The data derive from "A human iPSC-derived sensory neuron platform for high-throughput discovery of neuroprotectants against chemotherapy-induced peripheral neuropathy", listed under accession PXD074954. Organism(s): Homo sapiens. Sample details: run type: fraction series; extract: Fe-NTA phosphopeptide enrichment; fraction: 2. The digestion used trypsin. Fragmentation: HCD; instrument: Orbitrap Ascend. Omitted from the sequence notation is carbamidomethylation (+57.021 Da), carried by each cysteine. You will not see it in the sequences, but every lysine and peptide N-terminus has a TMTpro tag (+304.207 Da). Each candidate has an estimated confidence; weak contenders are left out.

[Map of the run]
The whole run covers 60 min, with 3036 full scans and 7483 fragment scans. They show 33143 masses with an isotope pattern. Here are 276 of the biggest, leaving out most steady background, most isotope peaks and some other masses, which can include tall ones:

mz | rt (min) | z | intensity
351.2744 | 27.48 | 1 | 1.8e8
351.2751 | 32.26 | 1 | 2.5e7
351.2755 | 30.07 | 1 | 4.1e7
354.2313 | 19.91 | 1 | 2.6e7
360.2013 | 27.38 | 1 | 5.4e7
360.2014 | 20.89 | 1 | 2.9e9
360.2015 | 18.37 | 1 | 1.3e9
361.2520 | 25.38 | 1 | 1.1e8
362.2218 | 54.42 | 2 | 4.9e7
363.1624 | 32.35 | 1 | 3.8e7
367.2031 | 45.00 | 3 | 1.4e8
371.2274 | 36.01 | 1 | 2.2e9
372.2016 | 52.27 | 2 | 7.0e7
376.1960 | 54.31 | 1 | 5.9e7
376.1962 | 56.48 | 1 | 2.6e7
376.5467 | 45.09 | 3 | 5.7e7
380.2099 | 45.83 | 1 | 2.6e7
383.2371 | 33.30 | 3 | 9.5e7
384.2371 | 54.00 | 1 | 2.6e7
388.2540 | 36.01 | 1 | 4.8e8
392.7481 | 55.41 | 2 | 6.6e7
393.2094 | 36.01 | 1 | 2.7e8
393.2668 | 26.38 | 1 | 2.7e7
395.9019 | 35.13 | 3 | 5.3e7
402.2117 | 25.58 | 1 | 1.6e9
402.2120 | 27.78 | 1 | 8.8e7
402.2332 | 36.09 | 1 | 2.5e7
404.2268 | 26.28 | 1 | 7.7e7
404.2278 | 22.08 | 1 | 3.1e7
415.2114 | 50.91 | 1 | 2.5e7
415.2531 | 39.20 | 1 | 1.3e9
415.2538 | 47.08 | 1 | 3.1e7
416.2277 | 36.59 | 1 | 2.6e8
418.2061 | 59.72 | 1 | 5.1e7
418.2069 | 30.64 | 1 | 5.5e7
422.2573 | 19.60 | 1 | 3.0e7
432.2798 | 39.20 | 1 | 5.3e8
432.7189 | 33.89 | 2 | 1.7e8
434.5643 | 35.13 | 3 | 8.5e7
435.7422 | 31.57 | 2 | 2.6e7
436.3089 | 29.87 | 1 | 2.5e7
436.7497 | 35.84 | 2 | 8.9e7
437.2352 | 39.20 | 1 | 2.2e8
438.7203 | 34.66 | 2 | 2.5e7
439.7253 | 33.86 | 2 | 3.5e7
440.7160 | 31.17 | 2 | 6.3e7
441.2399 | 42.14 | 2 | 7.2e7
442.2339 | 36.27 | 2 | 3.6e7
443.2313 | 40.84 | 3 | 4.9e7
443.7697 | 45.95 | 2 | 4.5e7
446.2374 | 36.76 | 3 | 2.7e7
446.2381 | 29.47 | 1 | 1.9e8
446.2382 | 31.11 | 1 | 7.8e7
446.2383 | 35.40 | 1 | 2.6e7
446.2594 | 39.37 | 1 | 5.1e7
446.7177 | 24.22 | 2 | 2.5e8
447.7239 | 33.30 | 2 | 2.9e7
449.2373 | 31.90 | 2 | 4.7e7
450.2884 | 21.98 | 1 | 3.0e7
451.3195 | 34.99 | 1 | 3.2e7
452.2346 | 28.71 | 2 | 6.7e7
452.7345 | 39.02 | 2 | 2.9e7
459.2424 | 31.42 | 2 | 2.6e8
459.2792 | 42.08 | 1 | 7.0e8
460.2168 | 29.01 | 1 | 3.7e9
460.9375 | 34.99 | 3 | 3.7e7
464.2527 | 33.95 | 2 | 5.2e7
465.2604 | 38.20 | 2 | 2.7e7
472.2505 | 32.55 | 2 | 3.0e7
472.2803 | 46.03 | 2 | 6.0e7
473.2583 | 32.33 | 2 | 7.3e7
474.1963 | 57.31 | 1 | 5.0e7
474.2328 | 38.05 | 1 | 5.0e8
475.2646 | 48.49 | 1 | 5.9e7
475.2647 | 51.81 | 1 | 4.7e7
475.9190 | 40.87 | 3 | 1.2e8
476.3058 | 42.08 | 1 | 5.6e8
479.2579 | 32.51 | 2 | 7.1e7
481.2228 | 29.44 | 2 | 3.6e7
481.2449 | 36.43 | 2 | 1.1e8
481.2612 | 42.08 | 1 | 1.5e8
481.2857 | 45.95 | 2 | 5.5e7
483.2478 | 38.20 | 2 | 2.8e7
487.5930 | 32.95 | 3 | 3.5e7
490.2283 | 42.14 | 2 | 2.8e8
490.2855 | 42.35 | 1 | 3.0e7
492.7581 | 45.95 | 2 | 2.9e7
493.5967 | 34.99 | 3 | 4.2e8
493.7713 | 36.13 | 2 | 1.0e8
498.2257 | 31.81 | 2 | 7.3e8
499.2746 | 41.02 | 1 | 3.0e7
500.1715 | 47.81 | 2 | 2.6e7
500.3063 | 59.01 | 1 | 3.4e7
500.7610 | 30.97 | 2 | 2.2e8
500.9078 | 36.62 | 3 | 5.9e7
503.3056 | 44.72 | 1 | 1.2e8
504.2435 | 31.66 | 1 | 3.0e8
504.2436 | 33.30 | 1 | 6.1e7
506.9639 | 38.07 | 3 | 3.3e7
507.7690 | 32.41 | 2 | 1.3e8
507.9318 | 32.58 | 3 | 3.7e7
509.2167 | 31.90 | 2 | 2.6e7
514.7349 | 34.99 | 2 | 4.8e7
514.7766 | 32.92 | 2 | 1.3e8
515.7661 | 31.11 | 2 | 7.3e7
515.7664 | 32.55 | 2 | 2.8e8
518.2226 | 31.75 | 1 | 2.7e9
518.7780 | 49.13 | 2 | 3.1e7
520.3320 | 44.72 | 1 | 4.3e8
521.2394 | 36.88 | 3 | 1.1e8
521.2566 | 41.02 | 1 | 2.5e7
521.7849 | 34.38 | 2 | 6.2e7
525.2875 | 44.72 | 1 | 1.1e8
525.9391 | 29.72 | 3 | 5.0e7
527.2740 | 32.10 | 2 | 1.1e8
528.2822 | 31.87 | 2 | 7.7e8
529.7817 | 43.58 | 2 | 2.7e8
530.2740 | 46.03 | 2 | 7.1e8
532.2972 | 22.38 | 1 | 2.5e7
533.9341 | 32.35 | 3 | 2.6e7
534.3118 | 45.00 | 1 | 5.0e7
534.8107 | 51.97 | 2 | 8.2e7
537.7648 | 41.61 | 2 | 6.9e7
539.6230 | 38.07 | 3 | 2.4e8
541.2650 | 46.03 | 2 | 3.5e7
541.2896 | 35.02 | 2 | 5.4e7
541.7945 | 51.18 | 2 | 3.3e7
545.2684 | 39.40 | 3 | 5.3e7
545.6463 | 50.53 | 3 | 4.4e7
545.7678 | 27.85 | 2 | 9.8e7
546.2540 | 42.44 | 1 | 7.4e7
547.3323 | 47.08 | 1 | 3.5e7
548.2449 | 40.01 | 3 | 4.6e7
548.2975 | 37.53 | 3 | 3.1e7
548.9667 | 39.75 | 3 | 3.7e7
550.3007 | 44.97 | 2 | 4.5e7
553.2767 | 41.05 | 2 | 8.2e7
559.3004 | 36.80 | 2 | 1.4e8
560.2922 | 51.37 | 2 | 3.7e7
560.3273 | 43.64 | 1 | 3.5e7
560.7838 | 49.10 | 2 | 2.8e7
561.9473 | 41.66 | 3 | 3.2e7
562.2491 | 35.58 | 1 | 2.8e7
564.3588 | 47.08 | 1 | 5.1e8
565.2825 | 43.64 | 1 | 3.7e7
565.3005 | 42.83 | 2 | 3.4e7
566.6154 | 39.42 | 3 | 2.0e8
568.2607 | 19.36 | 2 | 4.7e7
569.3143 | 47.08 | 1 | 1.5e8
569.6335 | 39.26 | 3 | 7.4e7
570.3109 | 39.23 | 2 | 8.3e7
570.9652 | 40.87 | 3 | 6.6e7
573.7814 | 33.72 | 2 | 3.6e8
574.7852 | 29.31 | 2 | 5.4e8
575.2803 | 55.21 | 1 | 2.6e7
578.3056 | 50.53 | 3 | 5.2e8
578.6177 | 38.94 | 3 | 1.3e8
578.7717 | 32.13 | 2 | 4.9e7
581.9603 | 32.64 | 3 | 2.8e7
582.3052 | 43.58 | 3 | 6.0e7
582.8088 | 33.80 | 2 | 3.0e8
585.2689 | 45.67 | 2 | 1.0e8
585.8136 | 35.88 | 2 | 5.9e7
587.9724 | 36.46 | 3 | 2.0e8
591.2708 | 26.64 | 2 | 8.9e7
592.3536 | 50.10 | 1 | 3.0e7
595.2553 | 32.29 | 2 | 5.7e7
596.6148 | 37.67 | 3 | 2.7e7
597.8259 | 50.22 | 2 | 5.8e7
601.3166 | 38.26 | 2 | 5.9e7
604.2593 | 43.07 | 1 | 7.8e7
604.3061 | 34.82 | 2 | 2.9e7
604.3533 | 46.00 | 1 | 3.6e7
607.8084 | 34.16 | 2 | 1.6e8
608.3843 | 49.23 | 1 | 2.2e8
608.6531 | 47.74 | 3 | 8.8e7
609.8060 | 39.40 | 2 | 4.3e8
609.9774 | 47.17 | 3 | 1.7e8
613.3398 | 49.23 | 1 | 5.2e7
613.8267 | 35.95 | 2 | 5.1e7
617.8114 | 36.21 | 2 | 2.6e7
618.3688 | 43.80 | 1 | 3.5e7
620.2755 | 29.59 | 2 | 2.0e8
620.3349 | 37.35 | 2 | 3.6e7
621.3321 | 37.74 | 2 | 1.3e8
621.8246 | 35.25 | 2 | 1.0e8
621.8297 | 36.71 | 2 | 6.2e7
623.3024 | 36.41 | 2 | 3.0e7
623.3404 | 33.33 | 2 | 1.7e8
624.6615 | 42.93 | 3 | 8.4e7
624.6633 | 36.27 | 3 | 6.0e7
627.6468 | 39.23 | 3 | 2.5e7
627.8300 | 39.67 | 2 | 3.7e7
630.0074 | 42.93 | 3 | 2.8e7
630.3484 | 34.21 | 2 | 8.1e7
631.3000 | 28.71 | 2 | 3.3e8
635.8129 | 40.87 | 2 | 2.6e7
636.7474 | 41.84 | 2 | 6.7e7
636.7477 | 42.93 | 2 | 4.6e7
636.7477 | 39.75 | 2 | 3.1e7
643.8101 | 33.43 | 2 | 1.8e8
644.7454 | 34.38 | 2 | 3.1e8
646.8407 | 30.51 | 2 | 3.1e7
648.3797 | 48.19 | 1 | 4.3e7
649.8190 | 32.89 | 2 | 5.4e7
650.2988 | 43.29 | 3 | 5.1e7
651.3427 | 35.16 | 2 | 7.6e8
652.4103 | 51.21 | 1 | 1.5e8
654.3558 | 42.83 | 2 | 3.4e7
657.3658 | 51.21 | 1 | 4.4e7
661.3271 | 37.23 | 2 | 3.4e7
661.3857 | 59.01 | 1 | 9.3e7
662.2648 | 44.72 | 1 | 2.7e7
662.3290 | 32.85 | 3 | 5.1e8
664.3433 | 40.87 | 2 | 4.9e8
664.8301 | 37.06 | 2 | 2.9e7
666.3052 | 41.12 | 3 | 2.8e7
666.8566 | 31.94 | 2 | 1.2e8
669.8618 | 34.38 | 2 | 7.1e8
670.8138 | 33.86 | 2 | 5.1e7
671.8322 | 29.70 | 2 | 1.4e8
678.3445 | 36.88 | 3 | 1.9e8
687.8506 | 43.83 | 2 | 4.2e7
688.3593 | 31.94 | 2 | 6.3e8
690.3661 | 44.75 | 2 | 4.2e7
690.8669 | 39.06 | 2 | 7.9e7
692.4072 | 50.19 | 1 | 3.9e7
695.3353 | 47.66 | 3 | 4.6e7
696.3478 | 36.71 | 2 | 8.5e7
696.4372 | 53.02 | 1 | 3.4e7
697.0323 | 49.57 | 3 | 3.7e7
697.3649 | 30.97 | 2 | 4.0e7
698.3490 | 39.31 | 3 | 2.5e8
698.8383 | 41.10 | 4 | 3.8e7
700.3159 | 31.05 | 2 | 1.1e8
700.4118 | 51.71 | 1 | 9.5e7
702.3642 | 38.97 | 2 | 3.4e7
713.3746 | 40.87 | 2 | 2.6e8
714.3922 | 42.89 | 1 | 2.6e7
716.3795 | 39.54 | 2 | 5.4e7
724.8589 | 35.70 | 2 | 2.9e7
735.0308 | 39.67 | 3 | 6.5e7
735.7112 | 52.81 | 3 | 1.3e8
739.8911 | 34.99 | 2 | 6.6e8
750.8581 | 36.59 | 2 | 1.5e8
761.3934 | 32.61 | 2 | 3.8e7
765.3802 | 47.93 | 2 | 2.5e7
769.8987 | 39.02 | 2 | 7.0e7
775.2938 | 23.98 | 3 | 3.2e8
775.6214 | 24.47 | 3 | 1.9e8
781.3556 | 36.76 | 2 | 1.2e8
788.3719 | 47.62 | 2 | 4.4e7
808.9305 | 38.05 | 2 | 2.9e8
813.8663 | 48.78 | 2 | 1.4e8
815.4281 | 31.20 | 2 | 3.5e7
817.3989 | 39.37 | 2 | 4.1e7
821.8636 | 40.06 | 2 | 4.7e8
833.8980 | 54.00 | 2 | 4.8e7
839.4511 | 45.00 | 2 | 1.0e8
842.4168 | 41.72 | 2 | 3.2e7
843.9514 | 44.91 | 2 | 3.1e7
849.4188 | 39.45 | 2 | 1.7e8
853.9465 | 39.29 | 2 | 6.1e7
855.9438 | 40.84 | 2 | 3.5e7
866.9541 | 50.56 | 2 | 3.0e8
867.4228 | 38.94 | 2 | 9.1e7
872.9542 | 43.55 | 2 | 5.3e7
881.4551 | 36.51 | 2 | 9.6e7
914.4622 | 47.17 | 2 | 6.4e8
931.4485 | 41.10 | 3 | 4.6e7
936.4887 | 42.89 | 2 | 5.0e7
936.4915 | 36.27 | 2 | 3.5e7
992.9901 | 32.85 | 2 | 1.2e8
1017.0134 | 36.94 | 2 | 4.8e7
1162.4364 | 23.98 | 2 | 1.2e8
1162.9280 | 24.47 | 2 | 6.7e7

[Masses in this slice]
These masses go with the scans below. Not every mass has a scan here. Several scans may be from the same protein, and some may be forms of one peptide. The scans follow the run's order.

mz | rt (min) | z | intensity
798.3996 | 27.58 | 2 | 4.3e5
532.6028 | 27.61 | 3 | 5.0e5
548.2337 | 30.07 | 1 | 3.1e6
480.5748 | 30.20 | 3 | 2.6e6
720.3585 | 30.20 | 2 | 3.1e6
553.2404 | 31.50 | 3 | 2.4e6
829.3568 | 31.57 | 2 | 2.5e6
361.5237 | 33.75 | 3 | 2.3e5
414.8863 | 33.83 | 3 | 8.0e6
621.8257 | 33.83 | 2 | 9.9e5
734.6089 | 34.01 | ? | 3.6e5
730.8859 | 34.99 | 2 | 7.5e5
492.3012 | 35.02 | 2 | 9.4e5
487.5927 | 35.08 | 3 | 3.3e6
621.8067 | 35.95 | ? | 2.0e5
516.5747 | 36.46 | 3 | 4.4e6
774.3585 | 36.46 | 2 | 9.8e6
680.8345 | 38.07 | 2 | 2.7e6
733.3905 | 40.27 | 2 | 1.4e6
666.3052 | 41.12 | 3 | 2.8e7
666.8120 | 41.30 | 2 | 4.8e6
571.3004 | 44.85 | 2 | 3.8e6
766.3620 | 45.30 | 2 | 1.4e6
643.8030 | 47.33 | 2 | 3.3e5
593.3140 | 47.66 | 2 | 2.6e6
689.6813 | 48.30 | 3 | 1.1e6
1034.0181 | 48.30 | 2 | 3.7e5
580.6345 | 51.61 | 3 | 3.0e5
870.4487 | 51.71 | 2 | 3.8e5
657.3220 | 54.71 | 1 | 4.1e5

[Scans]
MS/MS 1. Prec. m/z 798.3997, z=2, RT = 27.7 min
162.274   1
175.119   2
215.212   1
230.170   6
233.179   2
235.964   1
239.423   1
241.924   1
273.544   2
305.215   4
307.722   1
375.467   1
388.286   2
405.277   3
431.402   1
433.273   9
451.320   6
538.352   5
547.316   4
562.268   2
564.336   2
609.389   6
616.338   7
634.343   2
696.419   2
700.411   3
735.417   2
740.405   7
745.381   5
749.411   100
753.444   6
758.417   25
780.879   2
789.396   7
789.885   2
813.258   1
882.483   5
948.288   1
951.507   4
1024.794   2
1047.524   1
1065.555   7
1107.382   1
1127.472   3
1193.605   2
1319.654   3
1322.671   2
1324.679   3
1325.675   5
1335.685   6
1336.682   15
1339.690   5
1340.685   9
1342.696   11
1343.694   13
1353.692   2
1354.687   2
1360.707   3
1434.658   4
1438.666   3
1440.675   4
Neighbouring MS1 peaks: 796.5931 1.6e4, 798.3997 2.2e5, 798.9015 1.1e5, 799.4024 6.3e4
Peak annotations: 451.32 -> y1+ +K, 538.35 -> y2+ +S, 609.39 -> y3+ +A, 696.42 -> y4+ +S, 753.44 -> y5+ +G, 882.48 -> y6+ +E, 433.27 -> b1+ +Q, 547.32 -> b2+ +N, 951.51 -> y7-H3PO4+, 1065.56 -> y8-H3PO4+, 616.34 -> b3-H3PO4+, 745.38 -> b4-H3PO4+, 1127.47 -> b8-H2O+, 405.28 -> a1+, 749.41 -> prec-H3PO4++, 789.40 -> prec-H2O++, 789.89 -> prec-NH3++, 305.22 -> intact tag
Rank 1: QNS(ph)EGSASK, secure
From: ERBB receptor feedback inhibitor 1 (ERRFI1, Q9UJM3)

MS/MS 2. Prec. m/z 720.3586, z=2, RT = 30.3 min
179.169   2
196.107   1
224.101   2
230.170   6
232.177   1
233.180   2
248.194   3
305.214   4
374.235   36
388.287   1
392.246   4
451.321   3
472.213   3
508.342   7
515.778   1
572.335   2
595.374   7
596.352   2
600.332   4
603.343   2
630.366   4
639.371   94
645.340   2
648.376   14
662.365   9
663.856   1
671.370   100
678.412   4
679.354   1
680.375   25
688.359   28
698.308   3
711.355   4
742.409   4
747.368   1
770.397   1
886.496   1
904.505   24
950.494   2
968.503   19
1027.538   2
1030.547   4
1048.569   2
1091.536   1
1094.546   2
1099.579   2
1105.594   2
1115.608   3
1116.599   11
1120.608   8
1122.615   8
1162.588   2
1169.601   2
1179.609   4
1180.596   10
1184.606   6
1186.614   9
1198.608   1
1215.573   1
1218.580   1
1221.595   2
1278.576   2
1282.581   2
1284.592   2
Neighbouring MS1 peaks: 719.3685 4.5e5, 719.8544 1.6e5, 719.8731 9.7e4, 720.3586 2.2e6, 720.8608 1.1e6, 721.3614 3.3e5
Peak annotations: 451.32 -> y1+ +K, 508.34 -> y2+ +G, 595.37 -> y3+ +S, 742.41 -> y4+ +M(ox), 968.50 -> y6+ +PE, 472.21 -> b1+ +S(ph), 698.31 -> b3+ +PE, 678.41 -> y4-CH4SO+, 904.51 -> y6-CH4SO+, 950.49 -> y6-H2O+, 600.33 -> b3-H3PO4+, 747.37 -> b4-H3PO4+, 671.37 -> prec-H3PO4++, 688.36 -> prec-CH4SO++, 711.36 -> prec-H2O++, 305.21 -> intact tag
Rank 1: S(ph)PEM(ox)SGK, secure
From: Isoform 4 of Rap guanine nucleotide exchange factor 1 (RAPGEF1, Q13905-4)

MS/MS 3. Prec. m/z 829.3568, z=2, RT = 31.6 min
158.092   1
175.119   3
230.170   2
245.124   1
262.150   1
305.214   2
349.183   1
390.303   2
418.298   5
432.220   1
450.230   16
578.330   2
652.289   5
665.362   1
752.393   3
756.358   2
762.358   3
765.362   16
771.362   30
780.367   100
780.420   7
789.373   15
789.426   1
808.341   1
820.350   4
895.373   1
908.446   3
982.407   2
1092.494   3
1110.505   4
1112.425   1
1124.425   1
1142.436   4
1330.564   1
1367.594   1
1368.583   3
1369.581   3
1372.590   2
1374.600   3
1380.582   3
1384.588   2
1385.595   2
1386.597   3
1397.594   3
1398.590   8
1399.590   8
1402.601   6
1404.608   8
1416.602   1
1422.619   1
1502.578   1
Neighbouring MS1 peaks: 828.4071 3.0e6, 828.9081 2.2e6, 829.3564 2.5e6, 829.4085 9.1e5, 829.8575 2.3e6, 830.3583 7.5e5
Peak annotations: 175.12 -> y1+ +R, 262.15 -> y2+ +S, 349.18 -> y3+ +S, 450.23 -> y4+ +T, 652.29 -> y6+ +SD, 418.30 -> b1+ +L, 578.33 -> b2+ +C, 665.36 -> b3+ +S, 752.39 -> b4+ +S, 158.09 -> y1-NH3+, 245.12 -> y2-NH3+, 432.22 -> y4-H2O+, 808.34 -> y8-H3PO4+, 895.37 -> y9-H3PO4+, 982.41 -> y10-H3PO4+, 1142.44 -> y11-H3PO4+, 908.45 -> b6-H3PO4+, 1110.51 -> b8-H3PO4+, 390.30 -> a1+, 780.37 -> prec-H3PO4++, 820.35 -> prec-H2O++, 305.21 -> intact tag
Rank 1: LCSSSS(ph)SDTSSR, uncertain; else LCSSS(ph)SSDTSSR, uncertain
Positional isomers that this scan does not fully resolve.
From: Zinc finger C3HC-type protein 1 (ZC3HC1, Q86WB0)

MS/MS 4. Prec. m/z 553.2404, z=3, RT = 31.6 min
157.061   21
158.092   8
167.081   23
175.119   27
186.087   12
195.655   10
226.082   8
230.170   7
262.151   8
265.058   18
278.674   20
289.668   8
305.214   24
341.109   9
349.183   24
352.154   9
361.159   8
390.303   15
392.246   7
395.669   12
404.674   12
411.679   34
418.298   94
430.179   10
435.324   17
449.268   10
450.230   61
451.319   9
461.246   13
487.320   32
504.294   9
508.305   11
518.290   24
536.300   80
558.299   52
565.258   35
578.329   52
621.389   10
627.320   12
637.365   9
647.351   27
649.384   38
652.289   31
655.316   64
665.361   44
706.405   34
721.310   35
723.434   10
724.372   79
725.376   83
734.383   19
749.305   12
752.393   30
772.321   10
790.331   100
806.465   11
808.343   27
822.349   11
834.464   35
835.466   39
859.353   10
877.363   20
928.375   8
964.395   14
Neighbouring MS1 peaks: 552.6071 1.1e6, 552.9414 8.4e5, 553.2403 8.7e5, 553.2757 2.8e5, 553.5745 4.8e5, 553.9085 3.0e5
Peak annotations: 175.12 -> y1+ +R, 262.15 -> y2+ +S, 349.18 -> y3+ +S, 450.23 -> y4+ +T, 565.26 -> y5+ +D, 652.29 -> y6+ +S, 418.30 -> b1+ +L, 578.33 -> b2+ +C, 665.36 -> b3+ +S, 752.39 -> b4+ +S, 158.09 -> y1-NH3+, 721.31 -> y7-H3PO4+, 361.16 -> y7-H3PO4++, 808.34 -> y8-H3PO4+, 404.67 -> y8-H3PO4++, 647.35 -> b3-H2O+, 734.38 -> b4-H2O+, 390.30 -> a1+, 637.37 -> a3+, 305.21 -> intact tag
Rank 1: LCSSSS(ph)SDTSSR, probable; else LCSSSSS(ph)DTSSR, outside chance
Positional isomers that this scan does not fully resolve.
From: Zinc finger C3HC-type protein 1 (ZC3HC1, Q86WB0)

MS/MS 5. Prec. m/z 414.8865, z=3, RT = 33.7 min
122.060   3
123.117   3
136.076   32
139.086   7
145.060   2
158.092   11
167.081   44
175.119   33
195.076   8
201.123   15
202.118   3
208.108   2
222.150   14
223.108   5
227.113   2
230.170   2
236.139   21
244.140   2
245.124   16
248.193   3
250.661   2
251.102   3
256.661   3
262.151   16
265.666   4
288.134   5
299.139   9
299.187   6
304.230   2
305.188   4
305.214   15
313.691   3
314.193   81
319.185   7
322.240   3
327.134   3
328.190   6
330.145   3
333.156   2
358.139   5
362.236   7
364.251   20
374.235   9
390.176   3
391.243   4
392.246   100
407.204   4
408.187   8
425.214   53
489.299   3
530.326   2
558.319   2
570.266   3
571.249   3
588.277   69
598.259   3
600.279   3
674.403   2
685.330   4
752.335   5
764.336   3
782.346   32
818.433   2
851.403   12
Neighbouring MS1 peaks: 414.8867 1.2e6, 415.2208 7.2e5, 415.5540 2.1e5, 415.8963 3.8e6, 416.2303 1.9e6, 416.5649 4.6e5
Peak annotations: 175.12 -> y1+ +R, 262.15 -> y2+ +S, 425.21 -> y3+ +Y, 588.28 -> y4+ +Y, 685.33 -> y5+ +P, 851.40 -> y7+ +PS(-h2o), 392.25 -> b1+ +S, 489.30 -> b2+ +P, 558.32 -> b3+ +S(-h2o), 818.43 -> b5+ +PY, 158.09 -> y1-NH3+, 244.14 -> y2-H2O+, 245.12 -> y2-NH3+, 407.20 -> y3-H2O+, 408.19 -> y3-NH3+, 570.27 -> y4-H2O+, 571.25 -> y4-NH3+, 364.25 -> a1+, 530.33 -> a3+, 139.09 -> int(PS(-h2o)-CO), 167.08 -> int(PS(-h2o)), 223.11 -> int(YS-CO), 251.10 -> int(YS), 299.14 -> int(YY-CO), 327.13 -> int(YY), 330.15 -> int(S(-h2o)PY), 136.08 -> imm Y, 305.21 -> intact tag
Rank 1: SPS(-h2o)PYYSR, probable
From: Transformer-2 protein homolog alpha (TRA2A, Q13595) (or a close relative)

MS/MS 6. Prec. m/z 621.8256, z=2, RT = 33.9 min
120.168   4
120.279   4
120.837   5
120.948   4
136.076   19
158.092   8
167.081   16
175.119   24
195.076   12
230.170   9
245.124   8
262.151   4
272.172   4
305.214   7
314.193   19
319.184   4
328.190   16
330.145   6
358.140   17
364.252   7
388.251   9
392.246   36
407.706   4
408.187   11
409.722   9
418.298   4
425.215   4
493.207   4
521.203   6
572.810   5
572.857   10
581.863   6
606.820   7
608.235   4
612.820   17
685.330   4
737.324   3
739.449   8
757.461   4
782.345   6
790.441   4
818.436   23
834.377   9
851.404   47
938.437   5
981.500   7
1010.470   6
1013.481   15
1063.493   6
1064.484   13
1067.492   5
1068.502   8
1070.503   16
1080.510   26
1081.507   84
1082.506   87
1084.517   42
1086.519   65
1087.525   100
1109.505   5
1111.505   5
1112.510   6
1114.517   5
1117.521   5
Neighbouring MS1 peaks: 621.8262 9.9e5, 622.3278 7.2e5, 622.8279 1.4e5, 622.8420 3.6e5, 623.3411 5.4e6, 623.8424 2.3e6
The same neutral mass as scan 5, at another charge and at about the same time. The peaks in common include that scan's b1+, b5+, y1+, y2+, y3+, y5+ and y7+.
Peak annotations: 175.12 -> y1+ +R, 262.15 -> y2+ +S, 425.22 -> y3+ +Y, 685.33 -> y5+ +PY, 851.40 -> y7+ +PS(-h2o), 392.25 -> b1+ +S, 818.44 -> b5+, 981.50 -> b6+ +Y, 158.09 -> y1-NH3+, 245.12 -> y2-NH3+, 408.19 -> y3-NH3+, 737.32 -> y6-NH3+, 834.38 -> y7-NH3+, 364.25 -> a1+, 790.44 -> a5+, 612.82 -> prec-H2O++, 330.15 -> int(S(-h2o)PY), 493.21 -> int(S(-h2o)PYY), 136.08 -> imm Y, 305.21 -> intact tag
Rank 1: SPS(-h2o)PYYSR, probable
From: Transformer-2 protein homolog alpha (TRA2A, Q13595) (or a close relative)

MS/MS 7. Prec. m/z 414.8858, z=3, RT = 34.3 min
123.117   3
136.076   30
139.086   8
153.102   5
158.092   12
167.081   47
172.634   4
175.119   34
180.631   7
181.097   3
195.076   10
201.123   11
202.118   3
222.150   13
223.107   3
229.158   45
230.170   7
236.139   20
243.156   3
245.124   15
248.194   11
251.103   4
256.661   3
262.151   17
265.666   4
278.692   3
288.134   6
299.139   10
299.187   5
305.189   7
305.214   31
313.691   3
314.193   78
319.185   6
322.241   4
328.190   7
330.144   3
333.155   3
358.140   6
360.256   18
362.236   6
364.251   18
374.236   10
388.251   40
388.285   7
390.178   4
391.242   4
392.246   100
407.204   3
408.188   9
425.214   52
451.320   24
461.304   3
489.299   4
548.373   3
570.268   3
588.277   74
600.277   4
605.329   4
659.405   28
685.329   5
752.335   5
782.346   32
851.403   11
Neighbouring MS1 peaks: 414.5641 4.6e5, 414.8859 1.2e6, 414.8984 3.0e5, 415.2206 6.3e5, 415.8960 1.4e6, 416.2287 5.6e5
Same neutral mass as scan 6, at another charge and at about the same time. The peaks in common include scan 6's b1+, y1+, y2+, y3+, y5+ and y7+.
Peak annotations: 175.12 -> y1+ +R, 262.15 -> y2+ +S, 425.21 -> y3+ +Y, 588.28 -> y4+ +Y, 685.33 -> y5+ +P, 851.40 -> y7+ +PS(-h2o), 392.25 -> b1+ +S, 489.30 -> b2+ +P, 158.09 -> y1-NH3+, 245.12 -> y2-NH3+, 407.20 -> y3-H2O+, 408.19 -> y3-NH3+, 570.27 -> y4-H2O+, 364.25 -> a1+, 461.30 -> a2+, 139.09 -> int(PS(-h2o)-CO), 167.08 -> int(PS(-h2o)), 223.11 -> int(YS-CO), 251.10 -> int(YS), 330.14 -> int(S(-h2o)PY), 136.08 -> imm Y, 305.21 -> intact tag
Rank 1: SPS(-h2o)PYYSR, probable
From: Transformer-2 protein homolog alpha (TRA2A, Q13595) (or a close relative)

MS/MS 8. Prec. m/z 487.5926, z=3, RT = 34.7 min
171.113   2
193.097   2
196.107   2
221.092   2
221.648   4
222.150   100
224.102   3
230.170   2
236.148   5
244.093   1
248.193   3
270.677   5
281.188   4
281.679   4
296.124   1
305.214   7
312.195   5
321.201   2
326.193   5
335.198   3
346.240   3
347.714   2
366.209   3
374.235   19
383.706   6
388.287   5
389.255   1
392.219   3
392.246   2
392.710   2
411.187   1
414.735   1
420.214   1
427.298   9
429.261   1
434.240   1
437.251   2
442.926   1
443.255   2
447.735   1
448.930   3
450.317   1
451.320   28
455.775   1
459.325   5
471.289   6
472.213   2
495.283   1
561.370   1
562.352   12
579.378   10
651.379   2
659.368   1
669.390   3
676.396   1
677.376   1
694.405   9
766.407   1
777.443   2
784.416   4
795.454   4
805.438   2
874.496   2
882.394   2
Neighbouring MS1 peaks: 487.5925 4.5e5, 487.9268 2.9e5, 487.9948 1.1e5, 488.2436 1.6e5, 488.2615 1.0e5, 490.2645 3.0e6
Peak annotations: 451.32 -> y1+ +K, 579.38 -> y2+ +Q, 694.41 -> y3+ +D, 795.45 -> y4+ +T, 495.28 -> y6++ +PP, 472.21 -> b1+ +S(ph), 882.39 -> b5+, 561.37 -> y2-H2O+, 562.35 -> y2-NH3+, 281.68 -> y2-NH3++, 676.40 -> y3-H2O+, 677.38 -> y3-NH3+, 777.44 -> y4-H2O+, 874.50 -> y5-H2O+, 471.29 -> b2-H3PO4+, 669.39 -> b4-H3PO4+, 784.42 -> b5-H3PO4+, 411.19 -> int(PPTD), 305.21 -> intact tag
Rank 1: S(ph)PPTDQK, secure
From: Uncharacterized protein KIAA1671 (KIAA1671, Q9BY89)

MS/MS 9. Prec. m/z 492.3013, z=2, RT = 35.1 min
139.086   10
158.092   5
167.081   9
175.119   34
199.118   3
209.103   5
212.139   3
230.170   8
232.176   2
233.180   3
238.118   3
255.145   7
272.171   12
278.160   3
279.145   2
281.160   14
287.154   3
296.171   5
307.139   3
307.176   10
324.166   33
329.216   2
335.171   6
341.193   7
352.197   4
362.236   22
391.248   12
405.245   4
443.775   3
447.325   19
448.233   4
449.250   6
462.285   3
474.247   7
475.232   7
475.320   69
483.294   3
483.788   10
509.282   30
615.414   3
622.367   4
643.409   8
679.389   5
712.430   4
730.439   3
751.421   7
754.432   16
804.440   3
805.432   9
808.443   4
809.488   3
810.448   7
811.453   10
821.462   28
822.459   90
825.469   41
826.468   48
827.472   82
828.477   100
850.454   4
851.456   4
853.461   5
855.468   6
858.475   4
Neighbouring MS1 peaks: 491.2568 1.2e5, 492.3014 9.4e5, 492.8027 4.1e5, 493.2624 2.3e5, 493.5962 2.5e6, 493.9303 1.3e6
Peak annotations: 175.12 -> y1+ +R, 272.17 -> y2+ +P, 341.19 -> y3+ +S(-h2o), 509.28 -> y5+ +PA, 255.15 -> y5++, 622.37 -> y6+ +I, 362.24 -> b1+ +G, 475.32 -> b2+ +I, 643.41 -> b4+ +PA, 712.43 -> b5+ +S(-h2o), 809.49 -> b6+ +P, 158.09 -> y1-NH3+, 324.17 -> y3-NH3+, 447.33 -> a2+, 615.41 -> a4+, 483.29 -> prec-H2O++, 483.79 -> prec-NH3++, 238.12 -> int(PAS(-h2o)), 335.17 -> int(PAS(-h2o)P)
Rank 1: GIPAS(-h2o)PR, probable
From: Inositol-trisphosphate 3-kinase B (ITPKB, P27987)

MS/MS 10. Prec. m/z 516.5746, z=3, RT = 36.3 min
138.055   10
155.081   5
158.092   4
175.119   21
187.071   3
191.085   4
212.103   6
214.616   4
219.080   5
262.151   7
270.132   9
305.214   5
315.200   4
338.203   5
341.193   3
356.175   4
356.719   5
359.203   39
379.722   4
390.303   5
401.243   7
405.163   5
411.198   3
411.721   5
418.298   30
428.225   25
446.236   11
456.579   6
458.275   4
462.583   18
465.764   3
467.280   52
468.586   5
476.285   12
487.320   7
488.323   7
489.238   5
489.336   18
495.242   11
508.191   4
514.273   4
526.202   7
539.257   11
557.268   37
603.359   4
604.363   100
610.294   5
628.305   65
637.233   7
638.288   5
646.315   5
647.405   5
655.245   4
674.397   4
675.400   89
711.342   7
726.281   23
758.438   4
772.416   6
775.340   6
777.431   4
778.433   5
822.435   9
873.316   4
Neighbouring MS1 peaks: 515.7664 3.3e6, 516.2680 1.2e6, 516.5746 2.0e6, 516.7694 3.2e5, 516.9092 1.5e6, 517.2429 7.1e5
Peak annotations: 175.12 -> y1+ +R, 262.15 -> y2+ +S, 359.20 -> y3+ +P, 526.20 -> y4+ +S(ph), 655.25 -> y5+ +E, 726.28 -> y6+ +A, 873.32 -> y7+ +M(ox), 418.30 -> b1+ +L, 489.34 -> b2+ +A, 604.36 -> b3+ +D, 675.40 -> b4+ +A, 822.44 -> b5+ +M(ox), 158.09 -> y1-NH3+, 341.19 -> y3-H2O+, 428.23 -> y4-H3PO4+, 508.19 -> y4-H2O+, 214.62 -> y4-H3PO4++, 557.27 -> y5-H3PO4+, 637.23 -> y5-H2O+, 628.31 -> y6-H3PO4+, 775.34 -> y7-H3PO4+, 758.44 -> b5-CH4SO+, 390.30 -> a1+, 647.41 -> a4+, 495.24 -> prec-CH4SO+++, 187.07 -> int(AD), 191.09 -> int(AM(ox)-CO), 219.08 -> int(AM(ox)), 305.21 -> intact tag
Rank 1: LADAM(ox)AES(ph)PSR, secure
From: BCAS3 microtubule associated cell migration factor (BCAS3, Q9H6U6)

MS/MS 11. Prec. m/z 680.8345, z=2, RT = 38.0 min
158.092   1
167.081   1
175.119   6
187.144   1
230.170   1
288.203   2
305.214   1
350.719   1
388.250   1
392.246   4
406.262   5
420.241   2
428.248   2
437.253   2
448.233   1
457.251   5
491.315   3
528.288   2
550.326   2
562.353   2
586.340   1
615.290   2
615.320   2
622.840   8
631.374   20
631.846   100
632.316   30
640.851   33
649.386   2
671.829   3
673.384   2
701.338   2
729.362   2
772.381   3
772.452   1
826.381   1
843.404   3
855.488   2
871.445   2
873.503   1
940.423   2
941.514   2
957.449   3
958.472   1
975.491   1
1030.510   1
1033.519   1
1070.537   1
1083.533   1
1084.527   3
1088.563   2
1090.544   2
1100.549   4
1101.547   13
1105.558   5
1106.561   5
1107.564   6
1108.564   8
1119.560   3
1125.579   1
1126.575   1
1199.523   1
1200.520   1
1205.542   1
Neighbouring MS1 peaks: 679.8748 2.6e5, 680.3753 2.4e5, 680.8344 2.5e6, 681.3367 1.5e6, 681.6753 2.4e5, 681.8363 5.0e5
Peak annotations: 175.12 -> y1+ +R, 288.20 -> y2+ +L, 448.23 -> y3+ +C, 632.32 -> y5+ +PS, 392.25 -> b1+ +S, 491.32 -> b2+ +V, 562.35 -> b3+ +A, 158.09 -> y1-NH3+, 615.29 -> y5-NH3+, 701.34 -> y6-H3PO4+, 772.38 -> y7-H3PO4+, 871.45 -> y8-H3PO4+, 631.37 -> b4-H3PO4+, 975.49 -> b7-H3PO4+, 1088.56 -> b8-H3PO4+, 631.85 -> prec-H3PO4++, 671.83 -> prec-H2O++, 305.21 -> intact tag
Rank 1: SVAS(ph)PSCLR, secure
From: Transcription regulator protein BACH2 (BACH2, Q9BYV9)

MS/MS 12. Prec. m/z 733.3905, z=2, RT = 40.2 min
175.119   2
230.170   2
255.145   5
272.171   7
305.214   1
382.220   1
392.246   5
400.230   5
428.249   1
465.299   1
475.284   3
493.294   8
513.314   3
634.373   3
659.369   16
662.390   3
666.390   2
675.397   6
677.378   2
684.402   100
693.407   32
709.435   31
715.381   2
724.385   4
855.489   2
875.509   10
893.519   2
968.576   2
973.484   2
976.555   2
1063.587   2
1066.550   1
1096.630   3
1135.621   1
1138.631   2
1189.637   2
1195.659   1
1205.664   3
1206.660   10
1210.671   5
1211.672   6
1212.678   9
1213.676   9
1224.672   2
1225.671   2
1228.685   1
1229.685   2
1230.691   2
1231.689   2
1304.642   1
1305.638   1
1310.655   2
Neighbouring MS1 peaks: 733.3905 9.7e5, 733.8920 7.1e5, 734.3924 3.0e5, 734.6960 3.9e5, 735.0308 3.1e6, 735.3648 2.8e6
Peak annotations: 175.12 -> y1+ +R, 272.17 -> y2+ +P, 400.23 -> y3+ +Q, 513.31 -> y4+ +L, 709.44 -> y6+ +PV, 973.48 -> y8+ +PS(ph), 392.25 -> b1+ +S, 493.29 -> b2+ +T, 1066.55 -> b7+, 255.15 -> y2-NH3+, 382.22 -> y3-H2O+, 875.51 -> y8-H3PO4+, 976.56 -> y9-H3PO4+, 475.28 -> b2-H2O+, 659.37 -> b4-H3PO4+, 855.49 -> b6-H3PO4+, 968.58 -> b7-H3PO4+, 1096.63 -> b8-H3PO4+, 465.30 -> a2+, 684.40 -> prec-H3PO4++, 724.39 -> prec-H2O++, 305.21 -> intact tag
Rank 1: STPS(ph)PVLQPR, secure
From: Histone-lysine N-methyltransferase, H3 lysine-79 specific (DOT1L, Q8TEK3)

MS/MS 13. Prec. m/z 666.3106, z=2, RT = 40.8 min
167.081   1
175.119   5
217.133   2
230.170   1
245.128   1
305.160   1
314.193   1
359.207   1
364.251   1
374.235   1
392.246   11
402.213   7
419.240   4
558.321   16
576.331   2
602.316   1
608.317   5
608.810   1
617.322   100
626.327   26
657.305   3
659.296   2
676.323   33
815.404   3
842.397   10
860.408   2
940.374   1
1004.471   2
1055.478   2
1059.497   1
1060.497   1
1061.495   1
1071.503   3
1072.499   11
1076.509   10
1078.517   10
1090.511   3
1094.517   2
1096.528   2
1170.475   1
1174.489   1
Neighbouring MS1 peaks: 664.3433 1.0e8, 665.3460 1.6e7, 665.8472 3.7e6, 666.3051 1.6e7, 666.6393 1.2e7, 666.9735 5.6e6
Peak annotations: 175.12 -> y1+ +R, 419.24 -> y3+ +PF, 676.32 -> y5+ +PC, 940.37 -> y7+ +PS(ph), 392.25 -> b1+ +S, 305.16 -> y2-NH3+, 402.21 -> y3-NH3+, 659.30 -> y5-NH3+, 842.40 -> y7-H3PO4+, 558.32 -> b3-H3PO4+, 815.40 -> b5-H3PO4+, 364.25 -> a1+, 617.32 -> prec-H3PO4++, 657.31 -> prec-H2O++, 217.13 -> int(PF-CO), 245.13 -> int(PF)
Rank 1: SPS(ph)PCPFR, secure
From: Inositol-trisphosphate 3-kinase B (ITPKB, P27987)

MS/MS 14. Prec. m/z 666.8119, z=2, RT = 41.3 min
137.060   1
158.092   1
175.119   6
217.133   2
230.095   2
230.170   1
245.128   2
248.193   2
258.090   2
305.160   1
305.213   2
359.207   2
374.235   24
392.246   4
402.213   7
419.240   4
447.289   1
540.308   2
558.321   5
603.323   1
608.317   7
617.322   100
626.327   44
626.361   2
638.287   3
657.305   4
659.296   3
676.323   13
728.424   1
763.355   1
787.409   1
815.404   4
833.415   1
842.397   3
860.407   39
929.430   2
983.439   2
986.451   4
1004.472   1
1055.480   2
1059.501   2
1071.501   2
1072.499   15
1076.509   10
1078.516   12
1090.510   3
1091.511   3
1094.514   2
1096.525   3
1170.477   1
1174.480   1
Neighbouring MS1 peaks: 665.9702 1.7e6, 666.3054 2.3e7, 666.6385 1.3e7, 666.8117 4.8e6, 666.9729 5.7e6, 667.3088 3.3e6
Peak annotations: 175.12 -> y1+ +R, 419.24 -> y3+ +PF, 676.32 -> y5+ +PC, 763.36 -> y6+ +S, 860.41 -> y7+ +P, 158.09 -> y1-NH3+, 305.16 -> y2-NH3+, 402.21 -> y3-NH3+, 659.30 -> y5-NH3+, 842.40 -> y7-H2O+, 558.32 -> b3-H3PO4+, 638.29 -> b3-H2O+, 815.40 -> b5-H3PO4+, 617.32 -> prec-H3PO4++, 657.31 -> prec-H2O++, 217.13 -> int(PF-CO), 230.10 -> int(PC-CO), 245.13 -> int(PF), 258.09 -> int(PC), 305.21 -> intact tag
Rank 1: S(ph)PSPCPFR as its M+1 isotope, secure
From: Inositol-trisphosphate 3-kinase B (ITPKB, P27987)

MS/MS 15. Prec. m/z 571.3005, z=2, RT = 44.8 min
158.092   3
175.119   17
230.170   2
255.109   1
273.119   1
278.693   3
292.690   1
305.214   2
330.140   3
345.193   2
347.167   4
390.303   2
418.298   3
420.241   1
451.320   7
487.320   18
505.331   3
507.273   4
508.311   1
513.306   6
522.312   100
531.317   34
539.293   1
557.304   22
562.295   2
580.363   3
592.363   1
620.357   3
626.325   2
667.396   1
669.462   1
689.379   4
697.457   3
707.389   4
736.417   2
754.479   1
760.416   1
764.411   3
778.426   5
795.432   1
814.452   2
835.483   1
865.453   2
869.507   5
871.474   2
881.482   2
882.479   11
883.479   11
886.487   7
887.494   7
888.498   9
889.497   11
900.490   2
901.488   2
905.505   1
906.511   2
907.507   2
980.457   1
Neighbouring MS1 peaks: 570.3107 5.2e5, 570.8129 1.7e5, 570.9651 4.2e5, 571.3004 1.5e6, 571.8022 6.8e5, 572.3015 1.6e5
Peak annotations: 175.12 -> y1+ +R, 347.17 -> y3+ +GD, 557.30 -> y5+ +PL, 418.30 -> b1+ +L, 795.43 -> b4+ +S(ph)PL, 158.09 -> y1-NH3+, 273.12 -> y2-NH3+, 330.14 -> y3-NH3+, 539.29 -> y5-H2O+, 626.33 -> y6-H3PO4+, 487.32 -> b2-H3PO4+, 697.46 -> b4-H3PO4+, 754.48 -> b5-H3PO4+, 869.51 -> b6-H3PO4+, 390.30 -> a1+, 522.31 -> prec-H3PO4++, 562.30 -> prec-H2O++, 305.21 -> intact tag
Rank 1: LS(ph)PLGDR, favoured; else IS(ph)PLGDR, outside chance
Leucine and isoleucine cannot be told apart here.
From: CNK3/IPCEF1 fusion protein (CNK3/IPCEF1, G9CGD6) (or a close relative)

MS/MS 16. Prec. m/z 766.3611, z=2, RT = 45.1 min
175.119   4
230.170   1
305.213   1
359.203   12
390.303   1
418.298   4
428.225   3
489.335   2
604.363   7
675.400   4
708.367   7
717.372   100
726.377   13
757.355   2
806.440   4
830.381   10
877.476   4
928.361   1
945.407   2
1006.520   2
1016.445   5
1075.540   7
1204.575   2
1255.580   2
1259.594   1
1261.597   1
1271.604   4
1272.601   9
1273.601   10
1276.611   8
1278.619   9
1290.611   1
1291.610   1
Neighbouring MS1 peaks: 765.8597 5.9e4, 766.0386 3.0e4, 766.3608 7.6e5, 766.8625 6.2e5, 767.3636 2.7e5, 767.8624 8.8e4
Relative to scan 10, this peptide measures about 15.99 Da lighter. Shared peaks include scan 10's b1+, b2+, b3+, b4+, y1+ and y3+. Shifted by that mass: that scan's b5+ to 806.44.
Peak annotations: 175.12 -> y1+ +R, 359.20 -> y3+ +PS, 928.36 -> y8+, 418.30 -> b1+ +L, 489.34 -> b2+ +A, 604.36 -> b3+ +D, 675.40 -> b4+ +A, 806.44 -> b5+ +M, 877.48 -> b6+ +A, 1006.52 -> b7+ +E, 428.23 -> y4-H3PO4+, 830.38 -> y8-H3PO4+, 945.41 -> y9-H3PO4+, 1016.45 -> y10-H3PO4+, 1075.54 -> b8-H3PO4+, 390.30 -> a1+, 717.37 -> prec-H3PO4++, 757.36 -> prec-H2O++, 305.21 -> intact tag
Rank 1: LADAMAES(ph)PSR, secure
From: BCAS3 microtubule associated cell migration factor (BCAS3, Q9H6U6)

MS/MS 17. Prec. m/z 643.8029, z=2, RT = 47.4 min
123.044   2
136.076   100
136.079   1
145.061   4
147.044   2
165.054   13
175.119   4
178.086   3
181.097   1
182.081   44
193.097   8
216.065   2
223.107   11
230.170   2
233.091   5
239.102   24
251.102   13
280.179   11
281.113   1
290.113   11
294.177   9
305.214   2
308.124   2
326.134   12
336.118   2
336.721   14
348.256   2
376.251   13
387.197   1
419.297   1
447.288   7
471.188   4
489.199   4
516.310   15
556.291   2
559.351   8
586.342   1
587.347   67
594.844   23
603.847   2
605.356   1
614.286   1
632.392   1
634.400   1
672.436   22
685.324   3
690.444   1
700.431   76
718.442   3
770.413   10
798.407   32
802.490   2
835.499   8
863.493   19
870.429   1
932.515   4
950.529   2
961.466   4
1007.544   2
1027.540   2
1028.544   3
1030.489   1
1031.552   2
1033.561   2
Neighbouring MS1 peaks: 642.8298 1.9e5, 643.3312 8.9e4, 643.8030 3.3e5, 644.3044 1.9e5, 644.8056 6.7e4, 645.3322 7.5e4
Peak annotations: 182.08 -> y1+ +Y, 239.10 -> y2+ +G, 326.13 -> y3+ +S, 489.20 -> y4+ +Y, 376.25 -> b1+ +A, 447.29 -> b2+ +A, 614.29 -> b3+ +S(ph), 685.32 -> b4+ +A, 798.41 -> b5+ +I, 961.47 -> b6+ +Y, 308.12 -> y3-H2O+, 471.19 -> y4-H2O+, 516.31 -> b3-H3PO4+, 587.35 -> b4-H3PO4+, 700.43 -> b5-H3PO4+, 863.49 -> b6-H3PO4+, 950.53 -> b7-H3PO4+, 1030.49 -> b7-H2O+, 1007.54 -> b8-H3PO4+, 348.26 -> a1+, 419.30 -> a2+, 770.41 -> a5+, 145.06 -> int(SG), 223.11 -> int(YS-CO), 233.09 -> int(YS-H2O), 251.10 -> int(YS), 136.08 -> imm Y, 305.21 -> intact tag
Rank 1: AAS(ph)AIYSGY, secure
From: RNA-binding protein Raly (RALY, Q9UKM9)

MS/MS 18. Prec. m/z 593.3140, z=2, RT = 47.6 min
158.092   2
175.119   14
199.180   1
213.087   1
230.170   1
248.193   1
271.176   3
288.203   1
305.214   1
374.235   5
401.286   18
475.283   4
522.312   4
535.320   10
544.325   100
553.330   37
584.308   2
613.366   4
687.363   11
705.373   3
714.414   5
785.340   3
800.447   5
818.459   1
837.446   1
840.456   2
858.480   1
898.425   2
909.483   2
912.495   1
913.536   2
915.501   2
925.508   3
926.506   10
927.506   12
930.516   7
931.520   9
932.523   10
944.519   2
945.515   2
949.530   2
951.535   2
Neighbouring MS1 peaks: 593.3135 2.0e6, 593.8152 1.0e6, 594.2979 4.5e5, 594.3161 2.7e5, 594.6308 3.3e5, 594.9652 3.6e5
Peak annotations: 175.12 -> y1+ +R, 288.20 -> y2+ +L, 401.29 -> y3+ +L, 613.37 -> y5+ +PD, 714.41 -> y6+ +T, 785.34 -> b4+, 898.43 -> b5+ +L, 158.09 -> y1-NH3+, 271.18 -> y2-NH3+, 475.28 -> b2-H3PO4+, 687.36 -> b4-H3PO4+, 800.45 -> b5-H3PO4+, 913.54 -> b6-H3PO4+, 544.33 -> prec-H3PO4++, 584.31 -> prec-H2O++, 213.09 -> int(PD), 305.21 -> intact tag
Rank 1: S(ph)TPDLLR, secure
From: Cingulin (CGN, Q9P2M7)

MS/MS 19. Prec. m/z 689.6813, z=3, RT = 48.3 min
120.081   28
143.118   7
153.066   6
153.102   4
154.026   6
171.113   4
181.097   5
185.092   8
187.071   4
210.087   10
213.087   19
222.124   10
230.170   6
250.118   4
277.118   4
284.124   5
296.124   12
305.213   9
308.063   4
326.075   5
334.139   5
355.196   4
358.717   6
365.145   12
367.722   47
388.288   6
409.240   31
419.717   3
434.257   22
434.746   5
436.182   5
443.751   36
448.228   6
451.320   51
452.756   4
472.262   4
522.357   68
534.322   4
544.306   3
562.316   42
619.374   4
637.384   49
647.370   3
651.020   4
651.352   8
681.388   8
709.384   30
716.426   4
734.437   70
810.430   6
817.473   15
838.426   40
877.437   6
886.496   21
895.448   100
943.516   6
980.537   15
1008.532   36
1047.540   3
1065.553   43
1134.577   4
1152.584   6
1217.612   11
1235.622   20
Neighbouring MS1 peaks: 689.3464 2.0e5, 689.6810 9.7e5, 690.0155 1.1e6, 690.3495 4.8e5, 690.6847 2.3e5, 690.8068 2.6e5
Peak annotations: 451.32 -> y1+ +K, 522.36 -> y2+ +A, 637.38 -> y3+ +D, 734.44 -> y4+ +P, 367.72 -> y4++, 434.26 -> b1+ +E, 562.32 -> b2+ +Q, 709.38 -> b3+ +F, 838.43 -> b4+ +E, 895.45 -> b5+ +G, 1008.53 -> b6+ +L, 1065.55 -> b7+ +G, 1152.58 -> b8+ +S, 619.37 -> y3-H2O+, 716.43 -> y4-H2O+, 358.72 -> y4-H2O++, 817.47 -> y5-H3PO4+, 409.24 -> y5-H3PO4++, 452.76 -> y6-H3PO4++, 544.31 -> b2-H2O+, 877.44 -> b5-H2O+, 1047.54 -> b7-H2O+, 1134.58 -> b8-H2O+, 1235.62 -> b9-H3PO4+, 534.32 -> a2+, 681.39 -> a3+, 810.43 -> a4+, 980.54 -> a6+, 143.12 -> int(GL-CO), 171.11 -> int(GL), 185.09 -> int(PD-CO), 187.07 -> int(EG), 213.09 -> int(PD), 277.12 -> int(FE), 284.12 -> int(PDA), 308.06 -> int(GST(ph)-H2O), 326.08 -> int(GST(ph)), 334.14 -> int(FEG), 120.08 -> imm F, 305.21 -> intact tag
Rank 1: EQFEGLGST(ph)PDAK, secure
From: E3 ubiquitin-protein ligase RNF169 (RNF169, Q8NCN4)

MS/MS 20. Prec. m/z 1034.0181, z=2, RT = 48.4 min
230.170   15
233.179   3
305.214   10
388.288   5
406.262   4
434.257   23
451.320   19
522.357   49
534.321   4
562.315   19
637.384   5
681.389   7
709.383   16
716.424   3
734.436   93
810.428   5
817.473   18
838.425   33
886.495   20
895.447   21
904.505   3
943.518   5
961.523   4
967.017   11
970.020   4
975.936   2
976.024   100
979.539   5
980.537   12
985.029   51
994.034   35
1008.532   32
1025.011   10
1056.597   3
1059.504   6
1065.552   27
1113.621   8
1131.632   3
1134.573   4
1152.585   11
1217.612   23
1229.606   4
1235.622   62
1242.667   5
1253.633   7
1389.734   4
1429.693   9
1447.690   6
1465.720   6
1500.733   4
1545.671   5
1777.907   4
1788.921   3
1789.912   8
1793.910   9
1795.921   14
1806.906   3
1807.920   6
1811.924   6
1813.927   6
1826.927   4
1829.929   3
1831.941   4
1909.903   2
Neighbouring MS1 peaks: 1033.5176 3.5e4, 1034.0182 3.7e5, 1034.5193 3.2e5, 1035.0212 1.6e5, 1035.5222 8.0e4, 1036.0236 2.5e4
Same neutral mass as scan 19, in a different charge state and at about the same time. Recurring here: that scan's b5+, b6+, b7+, b8+, y1+, y2+, y3+ and y4+.
Peak annotations: 451.32 -> y1+ +K, 522.36 -> y2+ +A, 637.38 -> y3+ +D, 734.44 -> y4+ +P, 1059.50 -> y7+ +GST(ph), 1229.61 -> y9+ +GL, 434.26 -> b1+ +E, 562.32 -> b2+ +Q, 709.38 -> b3+ +F, 838.43 -> b4+ +E, 895.45 -> b5+ +G, 1008.53 -> b6+ +L, 1065.55 -> b7+ +G, 1152.59 -> b8+ +S, 1545.67 -> b11+ +T(ph)PD, 716.42 -> y4-H2O+, 817.47 -> y5-H3PO4+, 904.51 -> y6-H3PO4+, 961.52 -> y7-H3PO4+, 1131.63 -> y9-H3PO4+, 1134.57 -> b8-H2O+, 1235.62 -> b9-H3PO4+, 1447.69 -> b11-H3PO4+, 406.26 -> a1+, 534.32 -> a2+, 681.39 -> a3+, 810.43 -> a4+, 980.54 -> a6+, 985.03 -> prec-H3PO4++, 1025.01 -> prec-H2O++, 305.21 -> intact tag
Rank 1: EQFEGLGST(ph)PDAK, secure
From: E3 ubiquitin-protein ligase RNF169 (RNF169, Q8NCN4)

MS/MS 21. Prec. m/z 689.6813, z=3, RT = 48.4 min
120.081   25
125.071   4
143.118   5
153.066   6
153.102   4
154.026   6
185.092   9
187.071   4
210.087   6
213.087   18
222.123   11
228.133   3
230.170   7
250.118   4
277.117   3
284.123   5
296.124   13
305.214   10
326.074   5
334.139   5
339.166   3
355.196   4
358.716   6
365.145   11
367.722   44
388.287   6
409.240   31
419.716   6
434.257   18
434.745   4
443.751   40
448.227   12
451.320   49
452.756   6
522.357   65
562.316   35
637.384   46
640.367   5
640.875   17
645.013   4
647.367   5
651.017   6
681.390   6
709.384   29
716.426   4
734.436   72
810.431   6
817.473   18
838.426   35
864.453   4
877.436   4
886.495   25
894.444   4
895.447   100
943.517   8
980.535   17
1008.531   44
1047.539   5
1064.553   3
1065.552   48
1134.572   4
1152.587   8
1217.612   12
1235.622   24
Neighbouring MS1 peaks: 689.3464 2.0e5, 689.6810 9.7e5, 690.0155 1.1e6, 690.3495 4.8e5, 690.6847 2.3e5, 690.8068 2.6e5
The same precursor as scan 19 and at about the same time. Shared peaks include scan 19's b6+, b7+, b8+, y1+, y2+, y3+, y4+ and y4++.
Peak annotations: 451.32 -> y1+ +K, 522.36 -> y2+ +A, 637.38 -> y3+ +D, 734.44 -> y4+ +P, 367.72 -> y4++, 434.26 -> b1+ +E, 562.32 -> b2+ +Q, 709.38 -> b3+ +F, 838.43 -> b4+ +E, 895.45 -> b5+ +G, 1008.53 -> b6+ +L, 1065.55 -> b7+ +G, 1152.59 -> b8+ +S, 716.43 -> y4-H2O+, 358.72 -> y4-H2O++, 817.47 -> y5-H3PO4+, 409.24 -> y5-H3PO4++, 452.76 -> y6-H3PO4++, 877.44 -> b5-H2O+, 1047.54 -> b7-H2O+, 1134.57 -> b8-H2O+, 1235.62 -> b9-H3PO4+, 681.39 -> a3+, 810.43 -> a4+, 980.54 -> a6+, 185.09 -> int(PD-CO), 187.07 -> int(EG), 213.09 -> int(PD), 228.13 -> int(GLG), 277.12 -> int(FE), 284.12 -> int(PDA), 326.07 -> int(GST(ph)), 334.14 -> int(FEG), 120.08 -> imm F, 305.21 -> intact tag
Rank 1: EQFEGLGST(ph)PDAK, secure
From: E3 ubiquitin-protein ligase RNF169 (RNF169, Q8NCN4)

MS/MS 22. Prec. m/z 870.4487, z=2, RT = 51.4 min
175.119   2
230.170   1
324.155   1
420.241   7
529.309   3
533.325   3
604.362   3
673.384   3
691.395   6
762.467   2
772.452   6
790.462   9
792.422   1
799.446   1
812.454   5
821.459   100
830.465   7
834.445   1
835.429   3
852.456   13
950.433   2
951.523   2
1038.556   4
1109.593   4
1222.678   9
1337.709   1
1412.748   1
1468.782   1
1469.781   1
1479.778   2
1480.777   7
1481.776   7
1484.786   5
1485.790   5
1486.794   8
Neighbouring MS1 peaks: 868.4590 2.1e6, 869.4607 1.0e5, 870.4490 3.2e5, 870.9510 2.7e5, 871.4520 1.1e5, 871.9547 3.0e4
Peak annotations: 175.12 -> y1+ +R, 950.43 -> y8+, 420.24 -> b1+ +D, 533.33 -> b2+ +L, 604.36 -> b3+ +A, 691.40 -> b4+ +S, 790.46 -> b5+ +V, 529.31 -> y5-H3PO4+, 852.46 -> y8-H3PO4+, 951.52 -> y9-H3PO4+, 1038.56 -> y10-H3PO4+, 1109.59 -> y11-H3PO4+, 1222.68 -> y12-H3PO4+, 673.38 -> b4-H2O+, 772.45 -> b5-H2O+, 762.47 -> a5+, 821.46 -> prec-H3PO4++, 324.16 -> int(PPE)
Rank 1: DLASVPPELTAS(ph)R, uncertain; else DLASVPPELT(ph)ASR, uncertain
Positional isomers that this scan does not fully resolve.
From: Segment polarity protein dishevelled homolog DVL-3 (DVL3, Q92997)

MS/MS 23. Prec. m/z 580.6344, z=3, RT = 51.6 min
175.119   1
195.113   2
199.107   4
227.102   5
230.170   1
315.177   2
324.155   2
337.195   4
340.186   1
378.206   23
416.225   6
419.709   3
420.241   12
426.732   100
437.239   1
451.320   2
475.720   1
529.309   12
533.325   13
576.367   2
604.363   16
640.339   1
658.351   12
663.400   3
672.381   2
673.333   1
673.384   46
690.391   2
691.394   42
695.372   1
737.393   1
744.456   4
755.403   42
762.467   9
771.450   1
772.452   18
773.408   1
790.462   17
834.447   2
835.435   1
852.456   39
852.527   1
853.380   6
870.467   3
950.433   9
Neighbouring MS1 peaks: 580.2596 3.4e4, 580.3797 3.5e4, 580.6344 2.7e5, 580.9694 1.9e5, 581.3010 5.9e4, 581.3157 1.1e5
Peak annotations: 175.12 -> y1+ +R, 853.38 -> y7+, 950.43 -> y8+ +P, 475.72 -> y8++, 420.24 -> b1+ +D, 533.33 -> b2+ +L, 604.36 -> b3+ +A, 691.39 -> b4+ +S, 790.46 -> b5+ +V, 315.18 -> y3-H3PO4+, 416.23 -> y4-H3PO4+, 529.31 -> y5-H3PO4+, 658.35 -> y6-H3PO4+, 755.40 -> y7-H3PO4+, 378.21 -> y7-H3PO4++, 852.46 -> y8-H3PO4+, 426.73 -> y8-H3PO4++, 673.38 -> b4-H2O+, 772.45 -> b5-H2O+, 576.37 -> a3+, 663.40 -> a4+, 762.47 -> a5+, 195.11 -> int(PP), 199.11 -> int(PE-CO), 227.10 -> int(PE), 324.16 -> int(PPE), 340.19 -> int(PEL), 437.24 -> int(PPEL)
Rank 1: DLASVPPELTAS(ph)R, favoured; else DLASVPPELT(ph)ASR, outside chance
Positional isomers that this scan does not fully resolve.
From: Segment polarity protein dishevelled homolog DVL-3 (DVL3, Q92997)

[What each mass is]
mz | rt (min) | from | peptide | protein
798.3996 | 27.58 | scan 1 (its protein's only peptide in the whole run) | QNS(ph)EGSASK | ERRFI1 (rests on one peptide)
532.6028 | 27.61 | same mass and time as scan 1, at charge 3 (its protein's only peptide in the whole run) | QNS(ph)EGSASK | ERRFI1 (rests on one peptide)
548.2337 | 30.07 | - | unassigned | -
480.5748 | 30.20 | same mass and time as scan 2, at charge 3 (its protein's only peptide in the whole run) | S(ph)PEM(ox)SGK | RAPGEF1 (rests on one peptide)
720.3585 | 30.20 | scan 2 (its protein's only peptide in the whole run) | S(ph)PEM(ox)SGK | RAPGEF1 (rests on one peptide)
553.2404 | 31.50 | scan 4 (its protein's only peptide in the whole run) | LCSSSS(ph)SDTSSR (site uncertain) | ZC3HC1 (rests on one peptide)
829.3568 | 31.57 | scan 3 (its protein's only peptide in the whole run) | LCSSSS(ph)SDTSSR (site uncertain) | ZC3HC1 (rests on one peptide)
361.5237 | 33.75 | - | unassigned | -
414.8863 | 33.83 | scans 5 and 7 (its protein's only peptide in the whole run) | SPS(-h2o)PYYSR | TRA2A (or a close relative) (rests on one peptide)
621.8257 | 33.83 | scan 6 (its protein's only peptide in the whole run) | SPS(-h2o)PYYSR | TRA2A (or a close relative) (rests on one peptide)
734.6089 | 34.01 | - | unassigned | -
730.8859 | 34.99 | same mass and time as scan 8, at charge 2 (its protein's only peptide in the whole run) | S(ph)PPTDQK | KIAA1671 (rests on one peptide)
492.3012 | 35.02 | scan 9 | GIPAS(-h2o)PR | ITPKB
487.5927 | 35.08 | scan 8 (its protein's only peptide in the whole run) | S(ph)PPTDQK | KIAA1671 (rests on one peptide)
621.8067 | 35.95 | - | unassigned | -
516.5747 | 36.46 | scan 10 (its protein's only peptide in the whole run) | LADAM(ox)AES(ph)PSR | BCAS3 (rests on one peptide)
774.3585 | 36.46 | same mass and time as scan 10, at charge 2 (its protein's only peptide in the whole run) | LADAM(ox)AES(ph)PSR | BCAS3 (rests on one peptide)
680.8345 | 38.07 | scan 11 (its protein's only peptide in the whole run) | SVAS(ph)PSCLR | BACH2 (rests on one peptide)
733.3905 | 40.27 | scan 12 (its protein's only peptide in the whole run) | STPS(ph)PVLQPR | DOT1L (rests on one peptide)
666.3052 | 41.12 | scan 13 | SPS(ph)PCPFR | ITPKB
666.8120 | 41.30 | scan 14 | S(ph)PSPCPFR as its M+1 isotope | ITPKB
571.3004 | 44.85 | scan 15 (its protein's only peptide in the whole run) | LS(ph)PLGDR (I or L uncertain) | CNK3/IPCEF1 (or a close relative) (rests on one peptide)
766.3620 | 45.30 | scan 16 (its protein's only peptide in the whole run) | LADAMAES(ph)PSR | BCAS3 (rests on one peptide)
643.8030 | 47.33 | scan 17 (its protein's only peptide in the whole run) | AAS(ph)AIYSGY | RALY (rests on one peptide)
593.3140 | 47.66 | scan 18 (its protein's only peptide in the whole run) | S(ph)TPDLLR | CGN (rests on one peptide)
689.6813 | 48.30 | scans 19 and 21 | EQFEGLGST(ph)PDAK | RNF169
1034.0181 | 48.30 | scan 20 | EQFEGLGST(ph)PDAK | RNF169
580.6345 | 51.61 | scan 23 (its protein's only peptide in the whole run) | DLASVPPELTAS(ph)R (site uncertain) | DVL3 (rests on one peptide)
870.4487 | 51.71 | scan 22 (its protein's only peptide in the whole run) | DLASVPPELTAS(ph)R (site uncertain) | DVL3 (rests on one peptide)
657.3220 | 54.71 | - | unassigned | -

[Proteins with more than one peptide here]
- Scans 9, 13 and 14: 2 peptides of Inositol-trisphosphate 3-kinase B (ITPKB, P27987). These scans cover residues 174-181 and 260-266 of its 946 residues.